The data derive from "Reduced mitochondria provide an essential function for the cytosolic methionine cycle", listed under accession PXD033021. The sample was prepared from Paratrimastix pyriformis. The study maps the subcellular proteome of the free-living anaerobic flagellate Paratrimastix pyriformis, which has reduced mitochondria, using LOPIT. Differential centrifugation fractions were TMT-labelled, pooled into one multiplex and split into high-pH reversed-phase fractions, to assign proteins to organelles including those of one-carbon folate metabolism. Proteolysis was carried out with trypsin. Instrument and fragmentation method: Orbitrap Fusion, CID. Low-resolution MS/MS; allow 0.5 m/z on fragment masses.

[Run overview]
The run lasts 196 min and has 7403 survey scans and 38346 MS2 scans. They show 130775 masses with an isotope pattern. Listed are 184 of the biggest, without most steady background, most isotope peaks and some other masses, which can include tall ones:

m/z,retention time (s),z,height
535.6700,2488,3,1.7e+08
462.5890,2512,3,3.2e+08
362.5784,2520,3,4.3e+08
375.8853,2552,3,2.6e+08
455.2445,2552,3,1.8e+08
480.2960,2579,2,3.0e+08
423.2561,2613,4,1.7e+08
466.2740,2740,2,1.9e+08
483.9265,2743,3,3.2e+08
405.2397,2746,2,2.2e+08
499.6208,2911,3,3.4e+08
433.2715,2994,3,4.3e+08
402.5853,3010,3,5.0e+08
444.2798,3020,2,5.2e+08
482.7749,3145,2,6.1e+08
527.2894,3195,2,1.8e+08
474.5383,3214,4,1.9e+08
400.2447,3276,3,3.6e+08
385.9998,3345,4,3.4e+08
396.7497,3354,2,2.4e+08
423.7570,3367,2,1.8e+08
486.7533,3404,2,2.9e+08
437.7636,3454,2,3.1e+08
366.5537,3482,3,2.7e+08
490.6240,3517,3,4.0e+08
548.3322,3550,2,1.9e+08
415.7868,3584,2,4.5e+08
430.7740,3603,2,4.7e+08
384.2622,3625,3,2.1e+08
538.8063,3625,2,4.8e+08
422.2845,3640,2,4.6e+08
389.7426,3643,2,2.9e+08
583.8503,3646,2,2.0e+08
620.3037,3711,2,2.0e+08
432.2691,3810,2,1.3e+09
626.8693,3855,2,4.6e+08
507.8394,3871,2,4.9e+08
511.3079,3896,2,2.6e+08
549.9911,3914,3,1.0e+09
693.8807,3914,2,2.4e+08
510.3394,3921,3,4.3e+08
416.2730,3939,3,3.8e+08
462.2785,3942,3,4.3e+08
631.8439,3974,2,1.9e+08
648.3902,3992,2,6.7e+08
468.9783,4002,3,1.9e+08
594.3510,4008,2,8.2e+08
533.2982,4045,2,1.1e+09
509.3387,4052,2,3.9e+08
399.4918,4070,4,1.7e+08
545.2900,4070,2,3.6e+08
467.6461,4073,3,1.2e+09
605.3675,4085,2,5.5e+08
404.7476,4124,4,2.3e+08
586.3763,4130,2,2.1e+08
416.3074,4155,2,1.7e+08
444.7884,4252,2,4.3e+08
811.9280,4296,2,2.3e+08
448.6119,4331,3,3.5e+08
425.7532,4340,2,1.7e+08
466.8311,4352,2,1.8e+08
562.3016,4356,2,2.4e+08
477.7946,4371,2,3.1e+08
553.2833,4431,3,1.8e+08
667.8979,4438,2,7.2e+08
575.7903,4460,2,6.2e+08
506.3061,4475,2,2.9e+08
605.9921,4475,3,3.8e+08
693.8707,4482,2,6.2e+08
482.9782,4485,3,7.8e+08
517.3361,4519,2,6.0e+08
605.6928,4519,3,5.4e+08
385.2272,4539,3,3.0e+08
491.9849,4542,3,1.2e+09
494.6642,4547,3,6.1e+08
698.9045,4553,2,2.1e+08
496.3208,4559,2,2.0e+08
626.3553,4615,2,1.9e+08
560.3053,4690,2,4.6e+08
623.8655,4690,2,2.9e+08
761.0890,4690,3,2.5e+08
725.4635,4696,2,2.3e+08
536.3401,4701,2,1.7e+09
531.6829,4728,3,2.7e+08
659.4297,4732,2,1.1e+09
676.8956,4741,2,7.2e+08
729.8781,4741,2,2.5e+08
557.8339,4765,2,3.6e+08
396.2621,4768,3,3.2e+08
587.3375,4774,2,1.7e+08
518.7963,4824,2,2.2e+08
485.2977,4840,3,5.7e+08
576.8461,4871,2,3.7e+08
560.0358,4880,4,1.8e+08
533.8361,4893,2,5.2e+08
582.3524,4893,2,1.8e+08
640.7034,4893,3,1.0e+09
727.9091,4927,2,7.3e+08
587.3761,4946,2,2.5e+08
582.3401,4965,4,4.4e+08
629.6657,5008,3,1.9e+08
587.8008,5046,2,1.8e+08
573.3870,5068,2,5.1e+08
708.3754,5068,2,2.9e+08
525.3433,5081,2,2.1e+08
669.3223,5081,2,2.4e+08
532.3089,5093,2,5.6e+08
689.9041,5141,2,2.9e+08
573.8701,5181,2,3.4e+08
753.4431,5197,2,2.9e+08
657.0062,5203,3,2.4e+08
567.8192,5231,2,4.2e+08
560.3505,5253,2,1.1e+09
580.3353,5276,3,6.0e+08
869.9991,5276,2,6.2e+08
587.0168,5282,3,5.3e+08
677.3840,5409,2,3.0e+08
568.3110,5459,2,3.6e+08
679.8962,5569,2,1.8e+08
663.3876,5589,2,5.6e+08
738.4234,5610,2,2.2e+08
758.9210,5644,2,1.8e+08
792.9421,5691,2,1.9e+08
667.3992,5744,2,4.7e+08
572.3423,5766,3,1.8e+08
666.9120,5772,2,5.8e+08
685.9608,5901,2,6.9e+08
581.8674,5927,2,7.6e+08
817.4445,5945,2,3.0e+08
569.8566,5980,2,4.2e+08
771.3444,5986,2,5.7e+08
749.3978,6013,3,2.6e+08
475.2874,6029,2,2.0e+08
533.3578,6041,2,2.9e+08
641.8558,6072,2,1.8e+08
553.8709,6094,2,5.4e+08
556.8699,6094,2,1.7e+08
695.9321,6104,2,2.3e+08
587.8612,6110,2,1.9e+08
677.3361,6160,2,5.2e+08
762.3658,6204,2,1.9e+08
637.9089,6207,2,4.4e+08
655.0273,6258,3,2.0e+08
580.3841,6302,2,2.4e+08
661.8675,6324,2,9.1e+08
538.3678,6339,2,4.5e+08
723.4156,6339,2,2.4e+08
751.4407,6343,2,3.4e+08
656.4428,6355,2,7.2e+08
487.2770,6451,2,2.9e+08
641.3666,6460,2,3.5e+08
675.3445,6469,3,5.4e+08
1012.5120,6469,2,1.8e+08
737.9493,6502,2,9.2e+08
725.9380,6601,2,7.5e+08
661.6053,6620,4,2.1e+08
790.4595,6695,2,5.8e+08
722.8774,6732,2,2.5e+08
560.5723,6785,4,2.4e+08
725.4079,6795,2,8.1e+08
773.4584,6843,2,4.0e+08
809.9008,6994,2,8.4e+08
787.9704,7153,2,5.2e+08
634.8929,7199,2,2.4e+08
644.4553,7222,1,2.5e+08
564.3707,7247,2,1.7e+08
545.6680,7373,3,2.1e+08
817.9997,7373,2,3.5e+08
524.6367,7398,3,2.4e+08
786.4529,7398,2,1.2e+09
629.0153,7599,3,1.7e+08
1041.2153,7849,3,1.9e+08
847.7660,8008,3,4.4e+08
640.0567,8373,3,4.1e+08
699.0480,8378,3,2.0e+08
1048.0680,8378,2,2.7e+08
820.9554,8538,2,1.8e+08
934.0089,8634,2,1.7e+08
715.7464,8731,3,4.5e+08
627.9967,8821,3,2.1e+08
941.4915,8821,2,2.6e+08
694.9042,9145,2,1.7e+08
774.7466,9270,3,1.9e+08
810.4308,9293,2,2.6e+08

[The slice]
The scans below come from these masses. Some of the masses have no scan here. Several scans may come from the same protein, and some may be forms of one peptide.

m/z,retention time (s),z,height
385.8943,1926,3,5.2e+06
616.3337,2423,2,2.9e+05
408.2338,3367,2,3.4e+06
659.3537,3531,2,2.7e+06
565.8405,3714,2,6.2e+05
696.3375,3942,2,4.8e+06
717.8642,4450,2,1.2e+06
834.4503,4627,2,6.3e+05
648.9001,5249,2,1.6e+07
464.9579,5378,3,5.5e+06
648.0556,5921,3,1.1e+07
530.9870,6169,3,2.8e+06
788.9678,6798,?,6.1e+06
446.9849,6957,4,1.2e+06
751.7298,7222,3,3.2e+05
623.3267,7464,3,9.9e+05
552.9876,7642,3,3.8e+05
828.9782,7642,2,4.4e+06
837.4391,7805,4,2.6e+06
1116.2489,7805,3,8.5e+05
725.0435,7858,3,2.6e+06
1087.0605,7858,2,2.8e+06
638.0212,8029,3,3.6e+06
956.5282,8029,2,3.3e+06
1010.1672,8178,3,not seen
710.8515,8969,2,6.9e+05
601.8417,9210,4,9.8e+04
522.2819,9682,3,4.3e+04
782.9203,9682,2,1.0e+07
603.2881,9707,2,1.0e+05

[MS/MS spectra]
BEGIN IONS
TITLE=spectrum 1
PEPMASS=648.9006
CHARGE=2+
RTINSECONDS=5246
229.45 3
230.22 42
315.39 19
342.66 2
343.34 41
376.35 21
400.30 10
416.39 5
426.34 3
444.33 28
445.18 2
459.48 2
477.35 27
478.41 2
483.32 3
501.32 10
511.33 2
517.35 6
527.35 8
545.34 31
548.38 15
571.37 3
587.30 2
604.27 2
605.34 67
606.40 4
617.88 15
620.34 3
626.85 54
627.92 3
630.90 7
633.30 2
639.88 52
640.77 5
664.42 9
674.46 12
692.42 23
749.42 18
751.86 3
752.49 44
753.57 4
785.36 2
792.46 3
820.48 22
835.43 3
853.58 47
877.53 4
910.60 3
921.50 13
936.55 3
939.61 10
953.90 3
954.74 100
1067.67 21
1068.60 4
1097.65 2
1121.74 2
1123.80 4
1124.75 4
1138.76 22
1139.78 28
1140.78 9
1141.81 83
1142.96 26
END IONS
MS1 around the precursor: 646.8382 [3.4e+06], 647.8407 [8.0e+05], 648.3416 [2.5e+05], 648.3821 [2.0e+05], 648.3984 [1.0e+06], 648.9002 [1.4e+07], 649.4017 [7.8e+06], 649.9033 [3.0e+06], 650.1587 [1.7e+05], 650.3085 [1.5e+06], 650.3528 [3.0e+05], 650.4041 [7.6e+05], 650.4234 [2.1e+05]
Assignments:
y1: 376.35
y2: 477.35
y3: 548.38
y4: 605.34
y5: 752.49
y6: 853.58
y7: 954.74
b1: 343.34
b2: 444.33
b3: 545.34
b4: 692.42
b5: 749.42
b6: 820.48
b7: 921.50
y4-H2O: 587.30
y6-H2O: 835.43
y7-H2O: 936.55
b2-H2O: 426.34
b3-H2O: 527.35
b4-H2O: 674.46
a1: 315.39
a2: 416.39
a3: 517.35
a4: 664.42
a6: 792.46
p-H2O²⁺: 639.88
b2 M+1: 445.18
y2 M+1: 478.41
y4 M+1: 606.40
y5 M+1: 753.57
Sequences that fit:
1. [TMT6plex]-LTTFGATK[TMT6plex] (prob. 0.99)

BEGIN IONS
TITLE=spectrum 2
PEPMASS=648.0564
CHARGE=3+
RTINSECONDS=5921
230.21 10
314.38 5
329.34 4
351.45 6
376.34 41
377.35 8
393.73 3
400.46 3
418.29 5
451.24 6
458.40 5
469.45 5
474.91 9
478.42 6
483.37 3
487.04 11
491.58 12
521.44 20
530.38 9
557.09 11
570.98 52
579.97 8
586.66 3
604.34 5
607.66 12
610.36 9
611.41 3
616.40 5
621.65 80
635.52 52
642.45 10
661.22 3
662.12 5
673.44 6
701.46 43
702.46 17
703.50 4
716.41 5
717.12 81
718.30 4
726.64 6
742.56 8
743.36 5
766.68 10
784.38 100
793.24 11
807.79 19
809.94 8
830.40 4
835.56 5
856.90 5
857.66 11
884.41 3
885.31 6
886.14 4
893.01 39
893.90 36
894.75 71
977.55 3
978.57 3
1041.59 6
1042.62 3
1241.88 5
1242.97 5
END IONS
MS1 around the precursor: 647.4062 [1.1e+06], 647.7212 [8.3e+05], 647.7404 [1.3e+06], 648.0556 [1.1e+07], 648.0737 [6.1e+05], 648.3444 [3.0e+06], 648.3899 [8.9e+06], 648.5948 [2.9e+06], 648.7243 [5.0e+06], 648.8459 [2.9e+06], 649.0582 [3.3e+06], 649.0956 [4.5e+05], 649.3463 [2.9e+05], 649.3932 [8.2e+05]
Assignments:
y1: 376.34
y3: 604.34
y4: 701.46
y4²⁺: 351.45
y5: 830.40
y6: 977.55
y12²⁺: 807.79
b1: 329.34
b2: 400.46
b4²⁺: 314.38
b7²⁺: 483.37
b8²⁺: 557.09
b9: 1241.88
b9²⁺: 621.65
b11²⁺: 726.64
b12²⁺: 784.38
b6-NH3: 835.56
y10³⁺ or y2: 491.58
p-H2O³⁺: 642.45
y1 M+1: 377.35
y4 M+1: 702.46
b9 M+1: 1242.97
Sequences that fit:
1. [TMT6plex]-VAARPQLFEPLDK[TMT6plex] (prob. 0.99)

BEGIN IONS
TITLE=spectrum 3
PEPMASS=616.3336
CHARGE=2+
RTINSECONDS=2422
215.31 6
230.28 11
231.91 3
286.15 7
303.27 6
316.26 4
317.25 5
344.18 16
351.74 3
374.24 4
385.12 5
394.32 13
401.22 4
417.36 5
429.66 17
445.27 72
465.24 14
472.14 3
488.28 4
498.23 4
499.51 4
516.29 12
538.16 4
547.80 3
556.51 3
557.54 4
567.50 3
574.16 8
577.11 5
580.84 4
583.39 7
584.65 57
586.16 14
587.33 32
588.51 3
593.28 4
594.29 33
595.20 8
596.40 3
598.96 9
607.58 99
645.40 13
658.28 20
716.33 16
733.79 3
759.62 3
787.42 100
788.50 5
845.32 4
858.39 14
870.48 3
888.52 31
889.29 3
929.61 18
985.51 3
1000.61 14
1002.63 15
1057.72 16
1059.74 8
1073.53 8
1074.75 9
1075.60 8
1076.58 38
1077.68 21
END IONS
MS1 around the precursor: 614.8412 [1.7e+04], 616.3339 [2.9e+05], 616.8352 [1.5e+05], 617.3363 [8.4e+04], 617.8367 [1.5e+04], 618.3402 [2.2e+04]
Assignments:
y3: 303.27
y4: 374.24
y7: 645.40
y8: 716.33
y9: 787.42
y9²⁺: 394.32
y10: 888.52
b1: 344.18
b3: 516.29
b4: 587.33
b5: 658.28
b7: 858.39
b8: 929.61
b9: 1000.61
y3-NH3: 286.15
y10-H2O: 870.48
b3-H2O: 498.23
a1: 316.26
a2: 417.36
a3: 488.28
y5 or b2: 445.27
p-H2O²⁺: 607.58
b4 M+1: 588.51
y9 M+1: 788.50
Sequences that fit:
1. [TMT6plex]-NTAAAEAAAGR (prob. 0.99)

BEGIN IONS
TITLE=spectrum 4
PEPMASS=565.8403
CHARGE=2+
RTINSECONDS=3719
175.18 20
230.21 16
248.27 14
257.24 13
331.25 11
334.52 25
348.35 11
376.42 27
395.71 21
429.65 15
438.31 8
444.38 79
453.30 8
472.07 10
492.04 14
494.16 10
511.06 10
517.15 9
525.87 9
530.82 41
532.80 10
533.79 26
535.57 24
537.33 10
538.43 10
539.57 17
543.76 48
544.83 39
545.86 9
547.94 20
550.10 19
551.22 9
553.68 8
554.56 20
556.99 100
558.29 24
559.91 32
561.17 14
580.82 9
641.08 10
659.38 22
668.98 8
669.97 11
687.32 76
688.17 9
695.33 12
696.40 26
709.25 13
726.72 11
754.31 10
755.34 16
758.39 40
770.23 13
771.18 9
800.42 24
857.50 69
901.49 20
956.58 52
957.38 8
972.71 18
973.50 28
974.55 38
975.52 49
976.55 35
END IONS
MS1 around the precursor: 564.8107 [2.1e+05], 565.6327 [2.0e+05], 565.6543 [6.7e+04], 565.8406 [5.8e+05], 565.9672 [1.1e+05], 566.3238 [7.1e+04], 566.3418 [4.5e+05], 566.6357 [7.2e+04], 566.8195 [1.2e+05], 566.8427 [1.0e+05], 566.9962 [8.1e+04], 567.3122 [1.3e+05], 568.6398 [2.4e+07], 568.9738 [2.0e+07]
Assignments:
y1: 175.18
y6: 687.32
y7: 800.42
b1: 331.25
b3: 558.29
b5: 758.39
b6: 857.50
b7: 956.58
a4: 659.38
b2 or y4: 444.38
p-H2O²⁺: 556.99
y6 M+1: 688.17
b7 M+1: 957.38
Sequences that fit:
1. [TMT6plex]-TINEAVVR (prob. 0.99)

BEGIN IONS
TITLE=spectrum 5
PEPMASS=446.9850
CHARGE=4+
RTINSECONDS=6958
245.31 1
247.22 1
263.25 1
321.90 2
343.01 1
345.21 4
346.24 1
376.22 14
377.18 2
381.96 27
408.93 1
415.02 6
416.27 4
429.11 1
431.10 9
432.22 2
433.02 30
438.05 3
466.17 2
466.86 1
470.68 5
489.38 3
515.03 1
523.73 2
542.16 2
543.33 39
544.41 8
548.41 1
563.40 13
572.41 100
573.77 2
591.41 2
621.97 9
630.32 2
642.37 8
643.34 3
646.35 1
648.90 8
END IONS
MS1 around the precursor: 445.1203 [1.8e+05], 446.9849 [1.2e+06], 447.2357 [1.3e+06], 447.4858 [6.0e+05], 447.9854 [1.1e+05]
Assignments: no assignments
Sequences that fit: unknown

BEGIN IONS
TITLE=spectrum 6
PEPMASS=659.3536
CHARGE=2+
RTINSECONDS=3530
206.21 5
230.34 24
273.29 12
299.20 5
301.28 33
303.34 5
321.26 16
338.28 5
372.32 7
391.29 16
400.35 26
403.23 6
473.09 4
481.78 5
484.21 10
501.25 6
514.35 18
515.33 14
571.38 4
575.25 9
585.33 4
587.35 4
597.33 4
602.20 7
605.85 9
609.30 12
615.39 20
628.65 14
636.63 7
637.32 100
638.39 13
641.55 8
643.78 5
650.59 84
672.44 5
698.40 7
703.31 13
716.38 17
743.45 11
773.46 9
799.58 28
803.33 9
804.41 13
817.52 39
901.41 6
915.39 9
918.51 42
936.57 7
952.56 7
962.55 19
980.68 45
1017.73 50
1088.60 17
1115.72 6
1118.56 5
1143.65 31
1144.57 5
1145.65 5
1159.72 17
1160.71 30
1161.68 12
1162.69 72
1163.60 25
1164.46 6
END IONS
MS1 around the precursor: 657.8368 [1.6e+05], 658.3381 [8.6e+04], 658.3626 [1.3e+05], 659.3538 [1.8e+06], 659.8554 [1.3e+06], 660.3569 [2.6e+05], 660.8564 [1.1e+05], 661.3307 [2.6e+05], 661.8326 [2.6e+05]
Assignments:
y2: 338.28
y3: 501.25
y5: 703.31
y6: 804.41
y7: 918.51
y8: 1017.73
b1: 301.28
b2: 400.35
b3: 514.35
b4: 615.39
b5: 716.38
b6: 817.52
b7: 980.68
b8: 1143.65
y2-NH3: 321.26
y3-NH3: 484.21
y4-NH3: 585.33
y7-NH3: 901.41
b4-H2O: 597.33
b5-H2O: 698.40
b6-H2O: 799.58
b7-H2O: 962.55
a1: 273.29
a2: 372.32
a4: 587.35
a7: 952.56
a8: 1115.72
p-H2O²⁺: 650.59
b8 M+1: 1144.57
Sequences that fit:
1. [TMT6plex]-AVNTTTYYR (prob. 0.99)

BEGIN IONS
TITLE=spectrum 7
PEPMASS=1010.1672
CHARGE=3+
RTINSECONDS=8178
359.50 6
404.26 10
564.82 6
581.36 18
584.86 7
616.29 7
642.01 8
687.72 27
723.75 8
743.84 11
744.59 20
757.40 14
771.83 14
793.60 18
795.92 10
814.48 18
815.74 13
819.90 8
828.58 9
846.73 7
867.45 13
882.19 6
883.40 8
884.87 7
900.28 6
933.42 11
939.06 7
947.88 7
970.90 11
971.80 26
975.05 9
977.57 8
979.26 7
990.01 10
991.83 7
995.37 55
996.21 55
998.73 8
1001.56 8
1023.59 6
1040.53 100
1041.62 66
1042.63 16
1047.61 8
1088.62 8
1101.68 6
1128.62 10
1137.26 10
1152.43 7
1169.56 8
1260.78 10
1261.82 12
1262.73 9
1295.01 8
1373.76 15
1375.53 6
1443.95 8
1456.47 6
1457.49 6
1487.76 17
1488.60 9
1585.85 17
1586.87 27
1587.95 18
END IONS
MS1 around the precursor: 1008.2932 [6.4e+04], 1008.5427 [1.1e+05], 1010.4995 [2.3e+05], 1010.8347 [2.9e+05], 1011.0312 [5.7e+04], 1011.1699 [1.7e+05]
Assignments:
y7: 757.40
y8: 814.48
y10: 1040.53
y11²⁺: 584.86
y14²⁺: 771.83
y15²⁺: 828.58
y16²⁺: 884.87
b7: 1001.56
b8²⁺: 581.36
b10: 1373.76
b12: 1585.85
b12²⁺: 793.60
b15²⁺: 995.37
y10-NH3: 1023.59
a4: 616.29
y10 M+1: 1041.62
Sequences that fit:
1. [TMT6plex]-EPSTDLEC[Carbamidomethyl]VLLVM[Oxidation]QQPEGPADDALR (prob. 0.90)

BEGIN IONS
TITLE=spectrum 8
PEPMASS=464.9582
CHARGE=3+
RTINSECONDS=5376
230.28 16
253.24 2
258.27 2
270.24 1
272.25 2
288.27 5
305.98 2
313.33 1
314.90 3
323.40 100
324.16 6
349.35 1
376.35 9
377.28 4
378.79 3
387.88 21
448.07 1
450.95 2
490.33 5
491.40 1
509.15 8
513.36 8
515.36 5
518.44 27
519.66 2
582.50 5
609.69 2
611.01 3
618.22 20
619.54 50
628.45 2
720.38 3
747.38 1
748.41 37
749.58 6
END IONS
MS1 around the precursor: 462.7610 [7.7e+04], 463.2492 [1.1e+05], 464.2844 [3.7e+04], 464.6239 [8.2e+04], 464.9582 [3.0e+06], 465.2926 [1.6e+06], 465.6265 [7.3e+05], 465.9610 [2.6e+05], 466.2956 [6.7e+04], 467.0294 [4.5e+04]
Assignments:
y1: 376.35
y3²⁺: 323.40
y4²⁺: 387.88
b1: 377.28
b2: 490.33
b3: 619.54
b4: 748.41
y2-NH3: 515.36
y4-H2O²⁺: 378.79
y6²⁺ or b6²⁺: 509.15
b2 M+1: 491.40
b4 M+1: 749.58
Sequences that fit:
1. [TMT6plex]-FLEELRK[TMT6plex] (prob. 0.80)

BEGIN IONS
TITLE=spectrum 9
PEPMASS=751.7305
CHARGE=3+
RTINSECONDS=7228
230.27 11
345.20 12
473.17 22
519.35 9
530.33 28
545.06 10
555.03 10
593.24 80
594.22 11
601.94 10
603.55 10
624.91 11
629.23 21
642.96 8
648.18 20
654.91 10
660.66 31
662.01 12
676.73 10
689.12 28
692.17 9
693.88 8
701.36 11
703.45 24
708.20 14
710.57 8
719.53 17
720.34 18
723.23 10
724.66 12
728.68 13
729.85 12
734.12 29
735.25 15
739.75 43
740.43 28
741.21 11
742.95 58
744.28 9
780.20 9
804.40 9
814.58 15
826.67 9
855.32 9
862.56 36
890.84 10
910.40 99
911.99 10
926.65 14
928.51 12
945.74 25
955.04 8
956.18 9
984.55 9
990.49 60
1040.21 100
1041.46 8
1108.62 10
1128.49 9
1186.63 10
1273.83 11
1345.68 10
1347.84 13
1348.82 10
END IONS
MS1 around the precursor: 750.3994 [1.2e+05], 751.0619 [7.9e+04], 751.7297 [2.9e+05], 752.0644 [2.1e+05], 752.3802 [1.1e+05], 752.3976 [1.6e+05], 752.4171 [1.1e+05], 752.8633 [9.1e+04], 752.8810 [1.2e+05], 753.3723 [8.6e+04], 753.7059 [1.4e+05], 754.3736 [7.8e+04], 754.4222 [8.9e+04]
Assignments:
y3: 345.20
y4: 473.17
y5: 530.33
y6: 629.23
y10²⁺: 545.06
y12²⁺: 654.91
y13²⁺: 720.34
y18²⁺: 956.18
b6: 814.58
b8: 1108.62
b14²⁺: 862.56
b16²⁺: 955.04
b17²⁺: 990.49
b18²⁺: 1040.21
b10-H2O²⁺: 624.91
b12-H2O²⁺: 739.75
Sequences that fit:
1. [TMT6plex]-LLDTAAMYGTETQVGQAVR (prob. 0.90)

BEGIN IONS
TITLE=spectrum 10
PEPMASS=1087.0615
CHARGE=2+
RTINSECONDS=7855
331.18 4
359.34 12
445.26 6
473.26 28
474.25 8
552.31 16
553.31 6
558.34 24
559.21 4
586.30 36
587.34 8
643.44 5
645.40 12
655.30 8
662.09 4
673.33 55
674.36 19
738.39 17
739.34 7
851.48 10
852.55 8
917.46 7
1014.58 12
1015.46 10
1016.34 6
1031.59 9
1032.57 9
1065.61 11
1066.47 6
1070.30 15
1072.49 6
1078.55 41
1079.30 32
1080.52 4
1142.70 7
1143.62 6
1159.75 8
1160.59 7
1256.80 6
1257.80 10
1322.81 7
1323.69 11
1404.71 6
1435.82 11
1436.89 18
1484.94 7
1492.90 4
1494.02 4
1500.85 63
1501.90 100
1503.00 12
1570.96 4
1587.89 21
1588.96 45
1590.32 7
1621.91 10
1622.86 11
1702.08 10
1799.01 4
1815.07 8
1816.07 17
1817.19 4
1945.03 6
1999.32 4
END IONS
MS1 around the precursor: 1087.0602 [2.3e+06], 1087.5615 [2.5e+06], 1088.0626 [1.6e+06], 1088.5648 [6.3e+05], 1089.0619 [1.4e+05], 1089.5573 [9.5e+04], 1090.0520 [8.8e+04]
Assignments:
y4: 552.31
y6: 738.39
y7: 851.48
y10: 1256.80
y12: 1500.85
y13: 1587.89
y15: 1815.07
b1: 359.34
b2: 473.26
b3: 586.30
b4: 673.33
b6: 917.46
b7: 1031.59
b8: 1159.75
b9: 1322.81
b10: 1435.82
b11: 1492.90
b12: 1621.91
y13-NH3: 1570.96
b4-H2O: 655.30
a1: 331.18
a2: 445.26
a3: 558.34
a4: 645.40
y8 or b7-NH3: 1014.58
p-H2O²⁺: 1078.55
b2 M+1: 474.25
y4 M+1: 553.31
b3 M+1: 587.34
b4 M+1: 674.36
y6 M+1: 739.34
b8 M+1: 1160.59
b11 M+1: 1494.02
b12 M+1: 1622.86
Sequences that fit:
1. [TMT6plex]-ENLSPFNQYLGETYLR (prob. 0.99)

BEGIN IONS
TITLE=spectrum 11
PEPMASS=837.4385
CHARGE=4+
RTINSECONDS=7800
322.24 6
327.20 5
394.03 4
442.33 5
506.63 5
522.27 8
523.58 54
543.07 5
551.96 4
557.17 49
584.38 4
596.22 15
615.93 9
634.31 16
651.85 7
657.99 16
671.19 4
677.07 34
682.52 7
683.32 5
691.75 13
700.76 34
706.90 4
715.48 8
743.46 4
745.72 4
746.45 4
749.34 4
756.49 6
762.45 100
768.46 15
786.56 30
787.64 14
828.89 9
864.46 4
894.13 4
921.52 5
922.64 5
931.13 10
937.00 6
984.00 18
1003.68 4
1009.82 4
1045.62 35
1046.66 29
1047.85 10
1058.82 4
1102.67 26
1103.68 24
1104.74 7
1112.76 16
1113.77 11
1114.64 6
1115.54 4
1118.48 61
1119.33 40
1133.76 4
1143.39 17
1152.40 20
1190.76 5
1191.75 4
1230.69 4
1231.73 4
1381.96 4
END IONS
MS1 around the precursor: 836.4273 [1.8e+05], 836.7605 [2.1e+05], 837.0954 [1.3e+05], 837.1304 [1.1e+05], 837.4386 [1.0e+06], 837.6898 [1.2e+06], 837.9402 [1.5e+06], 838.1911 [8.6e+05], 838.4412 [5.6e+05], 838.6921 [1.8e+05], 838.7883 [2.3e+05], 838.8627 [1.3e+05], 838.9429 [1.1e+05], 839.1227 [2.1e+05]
Assignments:
y2: 322.24
y4: 522.27
y9: 1045.62
y9²⁺: 523.58
y10: 1102.67
y10²⁺: 551.96
y11: 1230.69
y11²⁺: 615.93
y23²⁺: 1118.48
b4: 584.38
b5: 715.48
b6: 786.56
b10: 1112.76
b10²⁺: 557.17
b13: 1381.96
b13²⁺: 691.75
b18²⁺: 931.13
b6-H2O: 768.46
b6 M+1: 787.64
y9 M+1: 1046.66
b10 M+1: 1113.77
y11 M+1: 1231.73
Sequences that fit:
1. [TMT6plex]-AVALMAPAGTPATPPVEGGAGAQGPPETVAEFR (prob. 0.90)

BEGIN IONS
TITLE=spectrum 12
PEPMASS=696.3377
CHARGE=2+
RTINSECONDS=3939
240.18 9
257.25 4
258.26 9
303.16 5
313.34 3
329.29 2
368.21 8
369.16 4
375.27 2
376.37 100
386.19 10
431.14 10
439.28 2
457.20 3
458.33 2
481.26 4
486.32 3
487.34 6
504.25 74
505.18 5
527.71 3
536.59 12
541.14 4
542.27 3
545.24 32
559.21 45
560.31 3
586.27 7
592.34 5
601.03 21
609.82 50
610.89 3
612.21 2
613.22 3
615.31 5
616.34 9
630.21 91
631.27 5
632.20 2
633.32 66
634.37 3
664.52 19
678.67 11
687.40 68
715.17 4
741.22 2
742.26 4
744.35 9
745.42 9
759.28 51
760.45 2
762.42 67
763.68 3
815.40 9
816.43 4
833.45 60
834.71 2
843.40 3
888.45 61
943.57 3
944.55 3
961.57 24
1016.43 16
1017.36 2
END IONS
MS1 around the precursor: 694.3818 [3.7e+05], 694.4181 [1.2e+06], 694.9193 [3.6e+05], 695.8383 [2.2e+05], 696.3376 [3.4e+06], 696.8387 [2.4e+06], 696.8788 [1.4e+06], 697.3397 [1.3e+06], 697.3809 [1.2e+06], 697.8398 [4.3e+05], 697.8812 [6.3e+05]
Assignments:
y1: 376.37
y2: 504.25
y3: 633.32
y4: 762.42
y5: 833.45
y6: 961.57
y6²⁺: 481.26
y7²⁺: 545.24
y8²⁺: 609.82
b2: 303.16
b3: 431.14
b4: 559.21
b5: 630.21
b6: 759.28
b7: 888.45
b8: 1016.43
y2-H2O: 486.32
y2-NH3: 487.34
y3-H2O: 615.31
y3-NH3: 616.34
y4-H2O: 744.35
y5-H2O: 815.40
y6-H2O: 943.57
y8-H2O²⁺: 601.03
b4-H2O: 541.14
b5-H2O: 612.21
b5-NH3: 613.22
b6-H2O: 741.22
b6-NH3: 742.26
p-H2O²⁺: 687.40
y2 M+1: 505.18
b4 M+1: 560.31
b5 M+1: 631.27
y3 M+1: 634.37
b6 M+1: 760.45
b8 M+1: 1017.36
Sequences that fit:
1. [Acetyl]-MEQQAEEQK[TMT6plex] (prob. 0.99)

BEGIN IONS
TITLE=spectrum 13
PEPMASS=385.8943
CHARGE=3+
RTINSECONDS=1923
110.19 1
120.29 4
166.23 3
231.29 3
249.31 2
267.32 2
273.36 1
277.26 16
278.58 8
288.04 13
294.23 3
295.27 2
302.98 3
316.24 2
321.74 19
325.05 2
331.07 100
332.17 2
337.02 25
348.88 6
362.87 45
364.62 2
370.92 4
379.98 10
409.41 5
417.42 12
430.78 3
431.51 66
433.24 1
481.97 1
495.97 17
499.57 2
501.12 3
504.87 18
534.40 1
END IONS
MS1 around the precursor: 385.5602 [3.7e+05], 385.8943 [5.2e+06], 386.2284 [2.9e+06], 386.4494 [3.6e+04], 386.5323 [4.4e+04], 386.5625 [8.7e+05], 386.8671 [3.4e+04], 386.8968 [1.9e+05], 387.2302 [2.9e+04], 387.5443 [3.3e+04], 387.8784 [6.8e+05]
Assignments: no assignments
Sequences that fit: no confident match

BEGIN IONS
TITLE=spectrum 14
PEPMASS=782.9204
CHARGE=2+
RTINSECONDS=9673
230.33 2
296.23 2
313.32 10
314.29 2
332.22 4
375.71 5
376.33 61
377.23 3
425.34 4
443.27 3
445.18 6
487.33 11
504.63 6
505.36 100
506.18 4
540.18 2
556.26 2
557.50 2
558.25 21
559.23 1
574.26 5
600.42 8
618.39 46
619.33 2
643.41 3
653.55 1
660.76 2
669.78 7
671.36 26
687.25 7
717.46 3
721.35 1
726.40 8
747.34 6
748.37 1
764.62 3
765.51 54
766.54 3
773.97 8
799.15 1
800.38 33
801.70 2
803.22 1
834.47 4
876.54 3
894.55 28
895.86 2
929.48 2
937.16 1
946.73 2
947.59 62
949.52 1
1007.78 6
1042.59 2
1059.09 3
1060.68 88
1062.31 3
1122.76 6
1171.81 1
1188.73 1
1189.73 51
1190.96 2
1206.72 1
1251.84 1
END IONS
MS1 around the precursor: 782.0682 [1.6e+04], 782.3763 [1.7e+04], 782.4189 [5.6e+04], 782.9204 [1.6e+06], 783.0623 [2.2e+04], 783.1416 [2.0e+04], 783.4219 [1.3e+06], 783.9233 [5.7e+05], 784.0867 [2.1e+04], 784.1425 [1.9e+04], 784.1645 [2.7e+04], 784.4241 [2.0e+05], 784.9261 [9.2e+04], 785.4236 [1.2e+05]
Assignments:
y1: 376.33
y2: 505.36
y3: 618.39
y4: 765.51
y5: 894.55
y6: 1007.78
y7: 1122.76
y10²⁺: 726.40
b4: 443.27
b5: 558.25
b6: 671.36
b7: 800.38
b8: 947.59
b9: 1060.68
b10: 1189.73
y2-H2O: 487.33
y3-H2O: 600.42
y5-H2O: 876.54
y10-H2O²⁺: 717.46
b3-H2O: 296.23
b4-H2O: 425.34
b8-H2O: 929.48
b9-H2O: 1042.59
a6: 643.41
p-H2O²⁺: 773.97
y1 M+1: 377.23
y2 M+1: 506.18
b5 M+1: 559.23
y3 M+1: 619.33
y4 M+1: 766.54
Sequences that fit:
1. [Acetyl]-ALSEDLEFLEK[TMT6plex] (prob. 0.99)

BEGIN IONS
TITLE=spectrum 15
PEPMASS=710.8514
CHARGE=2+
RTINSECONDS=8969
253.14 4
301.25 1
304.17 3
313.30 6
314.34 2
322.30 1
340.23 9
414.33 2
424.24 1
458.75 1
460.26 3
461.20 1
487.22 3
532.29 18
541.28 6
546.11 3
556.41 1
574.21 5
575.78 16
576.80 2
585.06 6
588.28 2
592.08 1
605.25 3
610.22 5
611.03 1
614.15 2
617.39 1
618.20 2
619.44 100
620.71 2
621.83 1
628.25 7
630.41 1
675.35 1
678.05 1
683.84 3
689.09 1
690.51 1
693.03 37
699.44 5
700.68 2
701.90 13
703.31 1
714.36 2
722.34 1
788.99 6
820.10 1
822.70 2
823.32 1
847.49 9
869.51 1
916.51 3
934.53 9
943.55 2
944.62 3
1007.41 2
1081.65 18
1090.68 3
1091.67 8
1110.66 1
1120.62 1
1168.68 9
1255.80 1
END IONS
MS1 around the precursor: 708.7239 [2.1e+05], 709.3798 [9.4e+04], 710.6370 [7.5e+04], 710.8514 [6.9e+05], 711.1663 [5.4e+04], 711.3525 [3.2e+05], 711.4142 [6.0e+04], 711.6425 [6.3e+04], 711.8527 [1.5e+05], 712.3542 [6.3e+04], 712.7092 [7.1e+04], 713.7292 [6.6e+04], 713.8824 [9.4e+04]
Assignments:
y2: 253.14
y3: 340.23
y4: 487.22
y5: 574.21
y9: 1007.41
b2: 414.33
b6: 847.49
b7: 934.53
b8: 1081.65
b9: 1168.68
b7-H2O: 916.51
p-H2O²⁺: 701.90
Sequences that fit:
1. [TMT6plex]-AIGNDFSFSSF (prob. 0.99)

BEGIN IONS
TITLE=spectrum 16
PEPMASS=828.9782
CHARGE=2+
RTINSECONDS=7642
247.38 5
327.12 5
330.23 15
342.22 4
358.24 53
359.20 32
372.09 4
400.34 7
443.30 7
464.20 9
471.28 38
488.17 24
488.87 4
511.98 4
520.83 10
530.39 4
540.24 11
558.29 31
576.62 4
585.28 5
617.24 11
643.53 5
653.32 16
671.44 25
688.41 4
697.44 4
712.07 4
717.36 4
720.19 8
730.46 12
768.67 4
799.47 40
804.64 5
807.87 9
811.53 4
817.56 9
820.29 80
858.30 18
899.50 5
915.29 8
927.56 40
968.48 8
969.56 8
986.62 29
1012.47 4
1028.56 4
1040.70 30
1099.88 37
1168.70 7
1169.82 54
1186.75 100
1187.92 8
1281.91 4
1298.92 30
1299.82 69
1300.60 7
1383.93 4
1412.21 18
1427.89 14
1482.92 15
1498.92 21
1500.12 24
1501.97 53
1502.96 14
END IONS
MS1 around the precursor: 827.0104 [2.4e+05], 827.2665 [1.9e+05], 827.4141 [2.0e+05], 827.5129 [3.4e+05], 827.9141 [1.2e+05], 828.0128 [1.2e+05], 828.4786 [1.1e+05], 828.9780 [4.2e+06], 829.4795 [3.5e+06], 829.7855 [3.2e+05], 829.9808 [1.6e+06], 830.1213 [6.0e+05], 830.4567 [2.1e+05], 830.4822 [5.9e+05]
Assignments:
y4: 488.17
y5: 617.24
y6: 730.46
y7: 858.30
y8: 986.62
y9: 1099.88
y10: 1186.75
y11: 1299.82
b1: 358.24
b2: 471.28
b3: 558.29
b4: 671.44
b5: 799.47
b6: 927.56
b7: 1040.70
b8: 1169.82
b9: 1298.92
b11: 1482.92
y3-NH3: 342.22
y8-H2O: 968.48
y8-NH3: 969.56
y10-H2O: 1168.70
b3-H2O: 540.24
b4-H2O: 653.32
a1: 330.23
a2: 443.30
a3: 530.39
a4: 643.53
a6: 899.50
a10: 1383.93
p-H2O²⁺: 820.29
y10 M+1: 1187.92
Sequences that fit:
1. [TMT6plex]-QLSLQQLEELAR (prob. 0.99)

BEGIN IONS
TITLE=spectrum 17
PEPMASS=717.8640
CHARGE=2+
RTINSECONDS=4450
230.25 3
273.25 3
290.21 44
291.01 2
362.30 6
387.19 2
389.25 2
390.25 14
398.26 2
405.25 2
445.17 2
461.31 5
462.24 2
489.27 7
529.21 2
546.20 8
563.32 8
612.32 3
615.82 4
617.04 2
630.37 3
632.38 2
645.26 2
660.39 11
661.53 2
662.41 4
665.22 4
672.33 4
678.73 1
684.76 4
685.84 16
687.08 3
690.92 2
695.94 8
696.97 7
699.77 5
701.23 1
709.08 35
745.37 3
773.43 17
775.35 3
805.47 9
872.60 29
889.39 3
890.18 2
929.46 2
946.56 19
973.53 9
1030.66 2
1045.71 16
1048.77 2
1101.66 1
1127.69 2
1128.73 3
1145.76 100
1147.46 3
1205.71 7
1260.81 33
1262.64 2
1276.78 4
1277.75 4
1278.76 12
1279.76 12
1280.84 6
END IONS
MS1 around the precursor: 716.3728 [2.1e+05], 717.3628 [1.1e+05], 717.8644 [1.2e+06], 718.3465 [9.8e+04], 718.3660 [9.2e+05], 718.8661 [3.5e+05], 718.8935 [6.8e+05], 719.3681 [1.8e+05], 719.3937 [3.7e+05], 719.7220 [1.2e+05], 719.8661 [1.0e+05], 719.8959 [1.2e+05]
Assignments:
y2: 290.21
y3: 405.25
y5: 563.32
y6: 662.41
y7: 775.35
y8: 889.39
y9: 946.56
y10: 1045.71
b1: 390.25
b2: 489.27
b4: 660.39
b5: 773.43
b6: 872.60
b7: 973.53
b8: 1030.66
b9: 1145.76
b10: 1260.81
b9-NH3: 1128.73
a1: 362.30
a2: 461.31
b3 or y5-NH3: 546.20
p-H2O²⁺: 709.08
b4 M+1: 661.53
Sequences that fit:
1. [TMT6plex]-C[Carbamidomethyl]VGNLVTGDDR (prob. 0.99)

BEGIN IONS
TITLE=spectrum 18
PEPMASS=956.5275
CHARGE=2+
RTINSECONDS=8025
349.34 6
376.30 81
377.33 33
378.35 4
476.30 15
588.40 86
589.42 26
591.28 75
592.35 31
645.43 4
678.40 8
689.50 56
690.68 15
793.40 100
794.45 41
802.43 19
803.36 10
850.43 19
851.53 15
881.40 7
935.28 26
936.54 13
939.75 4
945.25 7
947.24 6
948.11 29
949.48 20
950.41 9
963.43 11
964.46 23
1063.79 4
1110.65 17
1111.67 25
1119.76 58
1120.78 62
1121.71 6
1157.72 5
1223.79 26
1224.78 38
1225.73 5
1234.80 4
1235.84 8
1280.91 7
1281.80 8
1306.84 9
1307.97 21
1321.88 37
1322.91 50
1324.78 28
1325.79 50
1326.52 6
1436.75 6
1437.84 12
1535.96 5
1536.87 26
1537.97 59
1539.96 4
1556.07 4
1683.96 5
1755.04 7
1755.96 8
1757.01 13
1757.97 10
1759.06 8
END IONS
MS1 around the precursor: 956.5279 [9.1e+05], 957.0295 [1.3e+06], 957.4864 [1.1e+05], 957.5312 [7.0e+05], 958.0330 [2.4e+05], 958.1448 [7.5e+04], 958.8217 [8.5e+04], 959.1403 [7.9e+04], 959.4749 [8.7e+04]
Assignments:
y1: 376.30
y3: 588.40
y4: 689.50
y5: 802.43
y6: 949.48
y8: 1119.76
y9: 1234.80
y10: 1321.88
y11: 1436.75
y12: 1535.96
b2: 476.30
b3: 591.28
b4: 678.40
b5: 793.40
b6: 850.43
b7: 963.43
b8: 1110.65
b9: 1223.79
b10: 1324.78
b12: 1536.87
b10-H2O: 1306.84
a1: 349.34
y3 M+1: 589.42
b3 M+1: 592.35
y4 M+1: 690.68
b5 M+1: 794.45
y5 M+1: 803.36
y6 M+1: 950.41
Sequences that fit:
1. [TMT6plex]-FVDSDGIFLTPDK[TMT6plex] (prob. 0.99)

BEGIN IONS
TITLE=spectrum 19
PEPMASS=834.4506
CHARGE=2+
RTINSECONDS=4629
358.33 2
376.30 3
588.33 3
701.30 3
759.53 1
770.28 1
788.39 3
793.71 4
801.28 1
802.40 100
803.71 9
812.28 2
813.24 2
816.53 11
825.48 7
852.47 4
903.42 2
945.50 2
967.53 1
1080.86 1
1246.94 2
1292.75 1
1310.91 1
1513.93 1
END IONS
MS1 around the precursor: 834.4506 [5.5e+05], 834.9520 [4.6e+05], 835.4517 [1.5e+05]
Assignments:
y1: 376.30
y5: 852.47
b3: 588.33
b4: 701.30
b5: 816.53
b6: 945.50
a5: 788.39
p-H2O²⁺: 825.48
Sequences that fit:
1. [TMT6plex]-QTEIDEM[Oxidation]SLK[TMT6plex] (prob. 0.99)

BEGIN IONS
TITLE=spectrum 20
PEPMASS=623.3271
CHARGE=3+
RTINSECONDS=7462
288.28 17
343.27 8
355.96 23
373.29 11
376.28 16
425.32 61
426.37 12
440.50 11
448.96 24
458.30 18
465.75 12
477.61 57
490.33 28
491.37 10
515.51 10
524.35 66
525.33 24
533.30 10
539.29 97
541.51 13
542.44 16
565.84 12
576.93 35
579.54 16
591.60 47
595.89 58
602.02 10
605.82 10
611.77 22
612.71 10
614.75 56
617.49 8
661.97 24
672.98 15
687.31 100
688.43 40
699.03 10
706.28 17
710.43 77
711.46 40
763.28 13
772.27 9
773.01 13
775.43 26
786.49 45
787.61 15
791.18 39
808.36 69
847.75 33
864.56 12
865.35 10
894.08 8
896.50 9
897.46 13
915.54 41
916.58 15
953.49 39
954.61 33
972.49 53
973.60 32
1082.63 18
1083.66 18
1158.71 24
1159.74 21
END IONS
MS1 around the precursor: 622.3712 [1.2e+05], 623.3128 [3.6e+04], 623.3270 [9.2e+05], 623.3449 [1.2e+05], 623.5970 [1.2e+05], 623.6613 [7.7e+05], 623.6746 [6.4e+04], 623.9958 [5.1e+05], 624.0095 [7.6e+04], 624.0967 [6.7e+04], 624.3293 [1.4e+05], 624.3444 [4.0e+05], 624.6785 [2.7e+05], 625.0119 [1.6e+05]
Assignments:
y2: 288.28
y3: 425.32
y4: 524.35
y5: 710.43
y6: 896.50
y6²⁺: 448.96
y7: 953.49
y7²⁺: 477.61
y8: 1082.63
y9²⁺: 591.60
y12²⁺: 763.28
b1: 343.27
b2: 458.30
b4: 687.31
b5: 786.49
b6: 915.54
b7: 972.49
b8: 1158.71
b9²⁺: 672.98
b11²⁺: 791.18
b12²⁺: 847.75
b6-H2O: 897.46
p-H2O³⁺: 617.49
y3 M+1: 426.37
y4 M+1: 525.33
b4 M+1: 688.43
y5 M+1: 711.46
b5 M+1: 787.61
b6 M+1: 916.58
b7 M+1: 973.60
b8 M+1: 1159.74
Sequences that fit:
1. [TMT6plex]-IDNDVEGWWVHLR (prob. 0.99)

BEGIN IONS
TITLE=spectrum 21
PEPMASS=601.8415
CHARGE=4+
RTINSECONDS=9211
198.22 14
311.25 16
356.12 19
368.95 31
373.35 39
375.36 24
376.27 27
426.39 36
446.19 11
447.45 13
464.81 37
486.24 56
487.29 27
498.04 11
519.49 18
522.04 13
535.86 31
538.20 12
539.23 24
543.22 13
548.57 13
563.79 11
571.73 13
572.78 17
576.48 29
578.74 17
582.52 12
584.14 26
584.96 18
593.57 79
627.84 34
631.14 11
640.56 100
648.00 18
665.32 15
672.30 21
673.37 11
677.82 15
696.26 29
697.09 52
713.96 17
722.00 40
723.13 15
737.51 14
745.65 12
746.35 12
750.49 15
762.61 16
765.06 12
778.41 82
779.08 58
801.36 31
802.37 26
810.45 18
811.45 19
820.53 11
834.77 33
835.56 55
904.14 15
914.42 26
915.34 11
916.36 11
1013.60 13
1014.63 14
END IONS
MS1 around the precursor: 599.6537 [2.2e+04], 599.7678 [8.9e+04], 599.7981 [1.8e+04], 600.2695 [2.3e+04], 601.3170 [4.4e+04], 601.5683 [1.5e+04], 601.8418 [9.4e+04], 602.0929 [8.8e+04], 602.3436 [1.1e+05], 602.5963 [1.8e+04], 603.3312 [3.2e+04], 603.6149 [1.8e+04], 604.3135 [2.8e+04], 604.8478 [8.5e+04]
Assignments:
y3: 373.35
y4: 486.24
y6²⁺: 368.95
y10²⁺: 627.84
y11²⁺: 696.26
y11³⁺: 464.81
y12²⁺: 746.35
b3: 543.22
b4: 672.30
b5: 801.36
b6: 914.42
b7: 1013.60
b10²⁺: 722.00
b11²⁺: 778.41
b12²⁺: 834.77
y3-NH3: 356.12
b9²⁺ or b14³⁺: 640.56
b4 M+1: 673.37
b6 M+1: 915.34
Sequences that fit:
1. [TMT6plex]-IEAEELVHEYLIHLLPTR (prob. 0.99)

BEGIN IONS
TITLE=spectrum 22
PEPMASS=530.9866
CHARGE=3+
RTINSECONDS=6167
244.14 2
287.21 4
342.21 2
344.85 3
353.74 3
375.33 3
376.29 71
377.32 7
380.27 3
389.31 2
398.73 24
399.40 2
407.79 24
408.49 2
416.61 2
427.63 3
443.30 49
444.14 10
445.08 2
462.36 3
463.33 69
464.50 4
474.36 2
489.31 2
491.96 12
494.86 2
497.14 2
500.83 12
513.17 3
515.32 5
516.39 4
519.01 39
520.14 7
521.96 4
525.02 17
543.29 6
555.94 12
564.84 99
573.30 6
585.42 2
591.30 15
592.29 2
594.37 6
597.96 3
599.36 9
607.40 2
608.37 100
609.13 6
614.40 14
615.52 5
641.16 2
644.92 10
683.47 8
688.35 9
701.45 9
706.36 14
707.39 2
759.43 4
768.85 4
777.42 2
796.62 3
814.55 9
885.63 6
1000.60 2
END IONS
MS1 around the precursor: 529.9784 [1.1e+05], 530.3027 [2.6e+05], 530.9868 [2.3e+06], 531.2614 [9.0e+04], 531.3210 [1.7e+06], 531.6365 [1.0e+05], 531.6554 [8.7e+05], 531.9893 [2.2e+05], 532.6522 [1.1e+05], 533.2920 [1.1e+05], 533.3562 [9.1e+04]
Assignments: no assignments
Sequences that fit: no peptide assigned

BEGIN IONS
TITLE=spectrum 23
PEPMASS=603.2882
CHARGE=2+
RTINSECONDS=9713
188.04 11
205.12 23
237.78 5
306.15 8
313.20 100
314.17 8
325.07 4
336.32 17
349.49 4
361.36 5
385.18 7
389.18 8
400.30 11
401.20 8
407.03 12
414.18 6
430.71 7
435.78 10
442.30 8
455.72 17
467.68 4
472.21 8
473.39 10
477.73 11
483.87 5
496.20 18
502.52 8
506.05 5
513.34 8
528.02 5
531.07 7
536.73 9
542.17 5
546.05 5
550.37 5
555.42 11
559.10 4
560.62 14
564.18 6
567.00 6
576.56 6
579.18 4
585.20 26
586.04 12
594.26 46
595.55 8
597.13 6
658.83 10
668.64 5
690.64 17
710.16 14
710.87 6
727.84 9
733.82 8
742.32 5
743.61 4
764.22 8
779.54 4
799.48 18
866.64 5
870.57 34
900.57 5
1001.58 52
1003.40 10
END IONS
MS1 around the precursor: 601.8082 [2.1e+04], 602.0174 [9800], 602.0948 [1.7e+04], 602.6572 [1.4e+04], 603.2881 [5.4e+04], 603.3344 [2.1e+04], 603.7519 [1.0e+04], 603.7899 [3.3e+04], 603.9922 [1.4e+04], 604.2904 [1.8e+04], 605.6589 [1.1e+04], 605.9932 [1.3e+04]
Assignments:
y1: 205.12
y2: 336.32
y3: 496.20
b2: 400.30
b5: 870.57
b6: 1001.58
p-H2O²⁺: 594.26
Sequences that fit:
1. [TMT6plex]-GLFYC[Carbamidomethyl]MW (prob. 0.95)

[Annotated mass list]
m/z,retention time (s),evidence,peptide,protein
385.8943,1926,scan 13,unassigned,-
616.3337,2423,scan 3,[TMT6plex]-NTAAAEAAAGR,Actin-binding protein F (A0ABQ8UXR4)
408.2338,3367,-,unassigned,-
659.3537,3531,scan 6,[TMT6plex]-AVNTTTYYR,Actin-binding protein F (A0ABQ8UXR4)
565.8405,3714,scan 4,[TMT6plex]-TINEAVVR,Phosphomannomutase (A0ABQ8UBI2)
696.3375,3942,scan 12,[Acetyl]-MEQQAEEQK[TMT6plex],Nucleolar protein NOP52/RRP1 (A0ABQ8UQA2)
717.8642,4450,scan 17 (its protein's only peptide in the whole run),[TMT6plex]-C[Carbamidomethyl]VGNLVTGDDR,Importin subunit alpha-1a (A0ABQ8UM33) (rests on one peptide)
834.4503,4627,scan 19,[TMT6plex]-QTEIDEM[Oxidation]SLK[TMT6plex],Nucleolar protein NOP52/RRP1 (A0ABQ8UQA2)
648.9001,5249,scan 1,[TMT6plex]-LTTFGATK[TMT6plex],Actin-binding protein F (A0ABQ8UXR4)
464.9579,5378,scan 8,[TMT6plex]-FLEELRK[TMT6plex] (uncertain),"Actin-binding protein F (A0ABQ8UXR4), if the peptide is right"
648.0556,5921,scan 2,[TMT6plex]-VAARPQLFEPLDK[TMT6plex],Actin-binding protein F (A0ABQ8UXR4)
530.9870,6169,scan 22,unassigned,-
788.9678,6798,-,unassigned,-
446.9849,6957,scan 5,unassigned,-
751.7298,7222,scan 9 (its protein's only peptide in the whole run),[TMT6plex]-LLDTAAMYGTETQVGQAVR,Prostaglandin F synthase (A0ABQ8UQU6) (rests on one peptide)
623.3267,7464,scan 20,[TMT6plex]-IDNDVEGWWVHLR,Phosphomannomutase (A0ABQ8UBI2)
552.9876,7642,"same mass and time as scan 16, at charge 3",[TMT6plex]-QLSLQQLEELAR,Actin-binding protein F (A0ABQ8UXR4)
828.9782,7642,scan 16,[TMT6plex]-QLSLQQLEELAR,Actin-binding protein F (A0ABQ8UXR4)
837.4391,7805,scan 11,[TMT6plex]-AVALMAPAGTPATPPVEGGAGAQGPPETVAEFR,Actin-binding protein F (A0ABQ8UXR4)
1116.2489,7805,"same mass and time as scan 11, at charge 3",[TMT6plex]-AVALMAPAGTPATPPVEGGAGAQGPPETVAEFR,Actin-binding protein F (A0ABQ8UXR4)
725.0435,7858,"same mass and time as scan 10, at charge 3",[TMT6plex]-ENLSPFNQYLGETYLR,Actin-binding protein F (A0ABQ8UXR4)
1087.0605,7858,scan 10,[TMT6plex]-ENLSPFNQYLGETYLR,Actin-binding protein F (A0ABQ8UXR4)
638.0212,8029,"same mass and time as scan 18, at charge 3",[TMT6plex]-FVDSDGIFLTPDK[TMT6plex],Phosphomannomutase (A0ABQ8UBI2)
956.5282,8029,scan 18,[TMT6plex]-FVDSDGIFLTPDK[TMT6plex],Phosphomannomutase (A0ABQ8UBI2)
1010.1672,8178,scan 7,[TMT6plex]-EPSTDLEC[Carbamidomethyl]VLLVM[Oxidation]QQPEGPADDALR,Actin-binding protein F (A0ABQ8UXR4)
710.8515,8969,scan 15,[TMT6plex]-AIGNDFSFSSF,Actin-binding protein F (A0ABQ8UXR4)
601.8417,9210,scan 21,[TMT6plex]-IEAEELVHEYLIHLLPTR,Actin-binding protein F (A0ABQ8UXR4)
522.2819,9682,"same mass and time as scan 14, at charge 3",[Acetyl]-ALSEDLEFLEK[TMT6plex],Actin-binding protein F (A0ABQ8UXR4)
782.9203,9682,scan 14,[Acetyl]-ALSEDLEFLEK[TMT6plex],Actin-binding protein F (A0ABQ8UXR4)
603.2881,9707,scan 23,[TMT6plex]-GLFYC[Carbamidomethyl]MW,Nucleolar protein NOP52/RRP1 (A0ABQ8UQA2)

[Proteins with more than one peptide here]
- Scans 1, 2, 3, 6, 7, 10, 11, 14, 15, 16 and 21: 11 peptides of Actin-binding protein F (PAPYR_115, A0ABQ8UXR4). These scans cover residues 2-12, 211-221, 226-237, 360-393, 464-472, 999-1023, 1093-1100, 1164-1174, 1278-1310 and 1598-1610 of its 2416 residues. Scan 8 may belong here too.
- Scans 4, 18 and 20: 3 peptides of Phosphomannomutase (PAPYR_8123, A0ABQ8UBI2). These scans cover residues 83-90, 180-192 and 760-772 of its 811 residues.
- Scans 12, 19 and 23: 3 peptides of Nucleolar protein NOP52/RRP1 (PAPYR_3521, A0ABQ8UQA2). These scans cover residues 1-9, 44-53 and 58-64 of its 470 residues.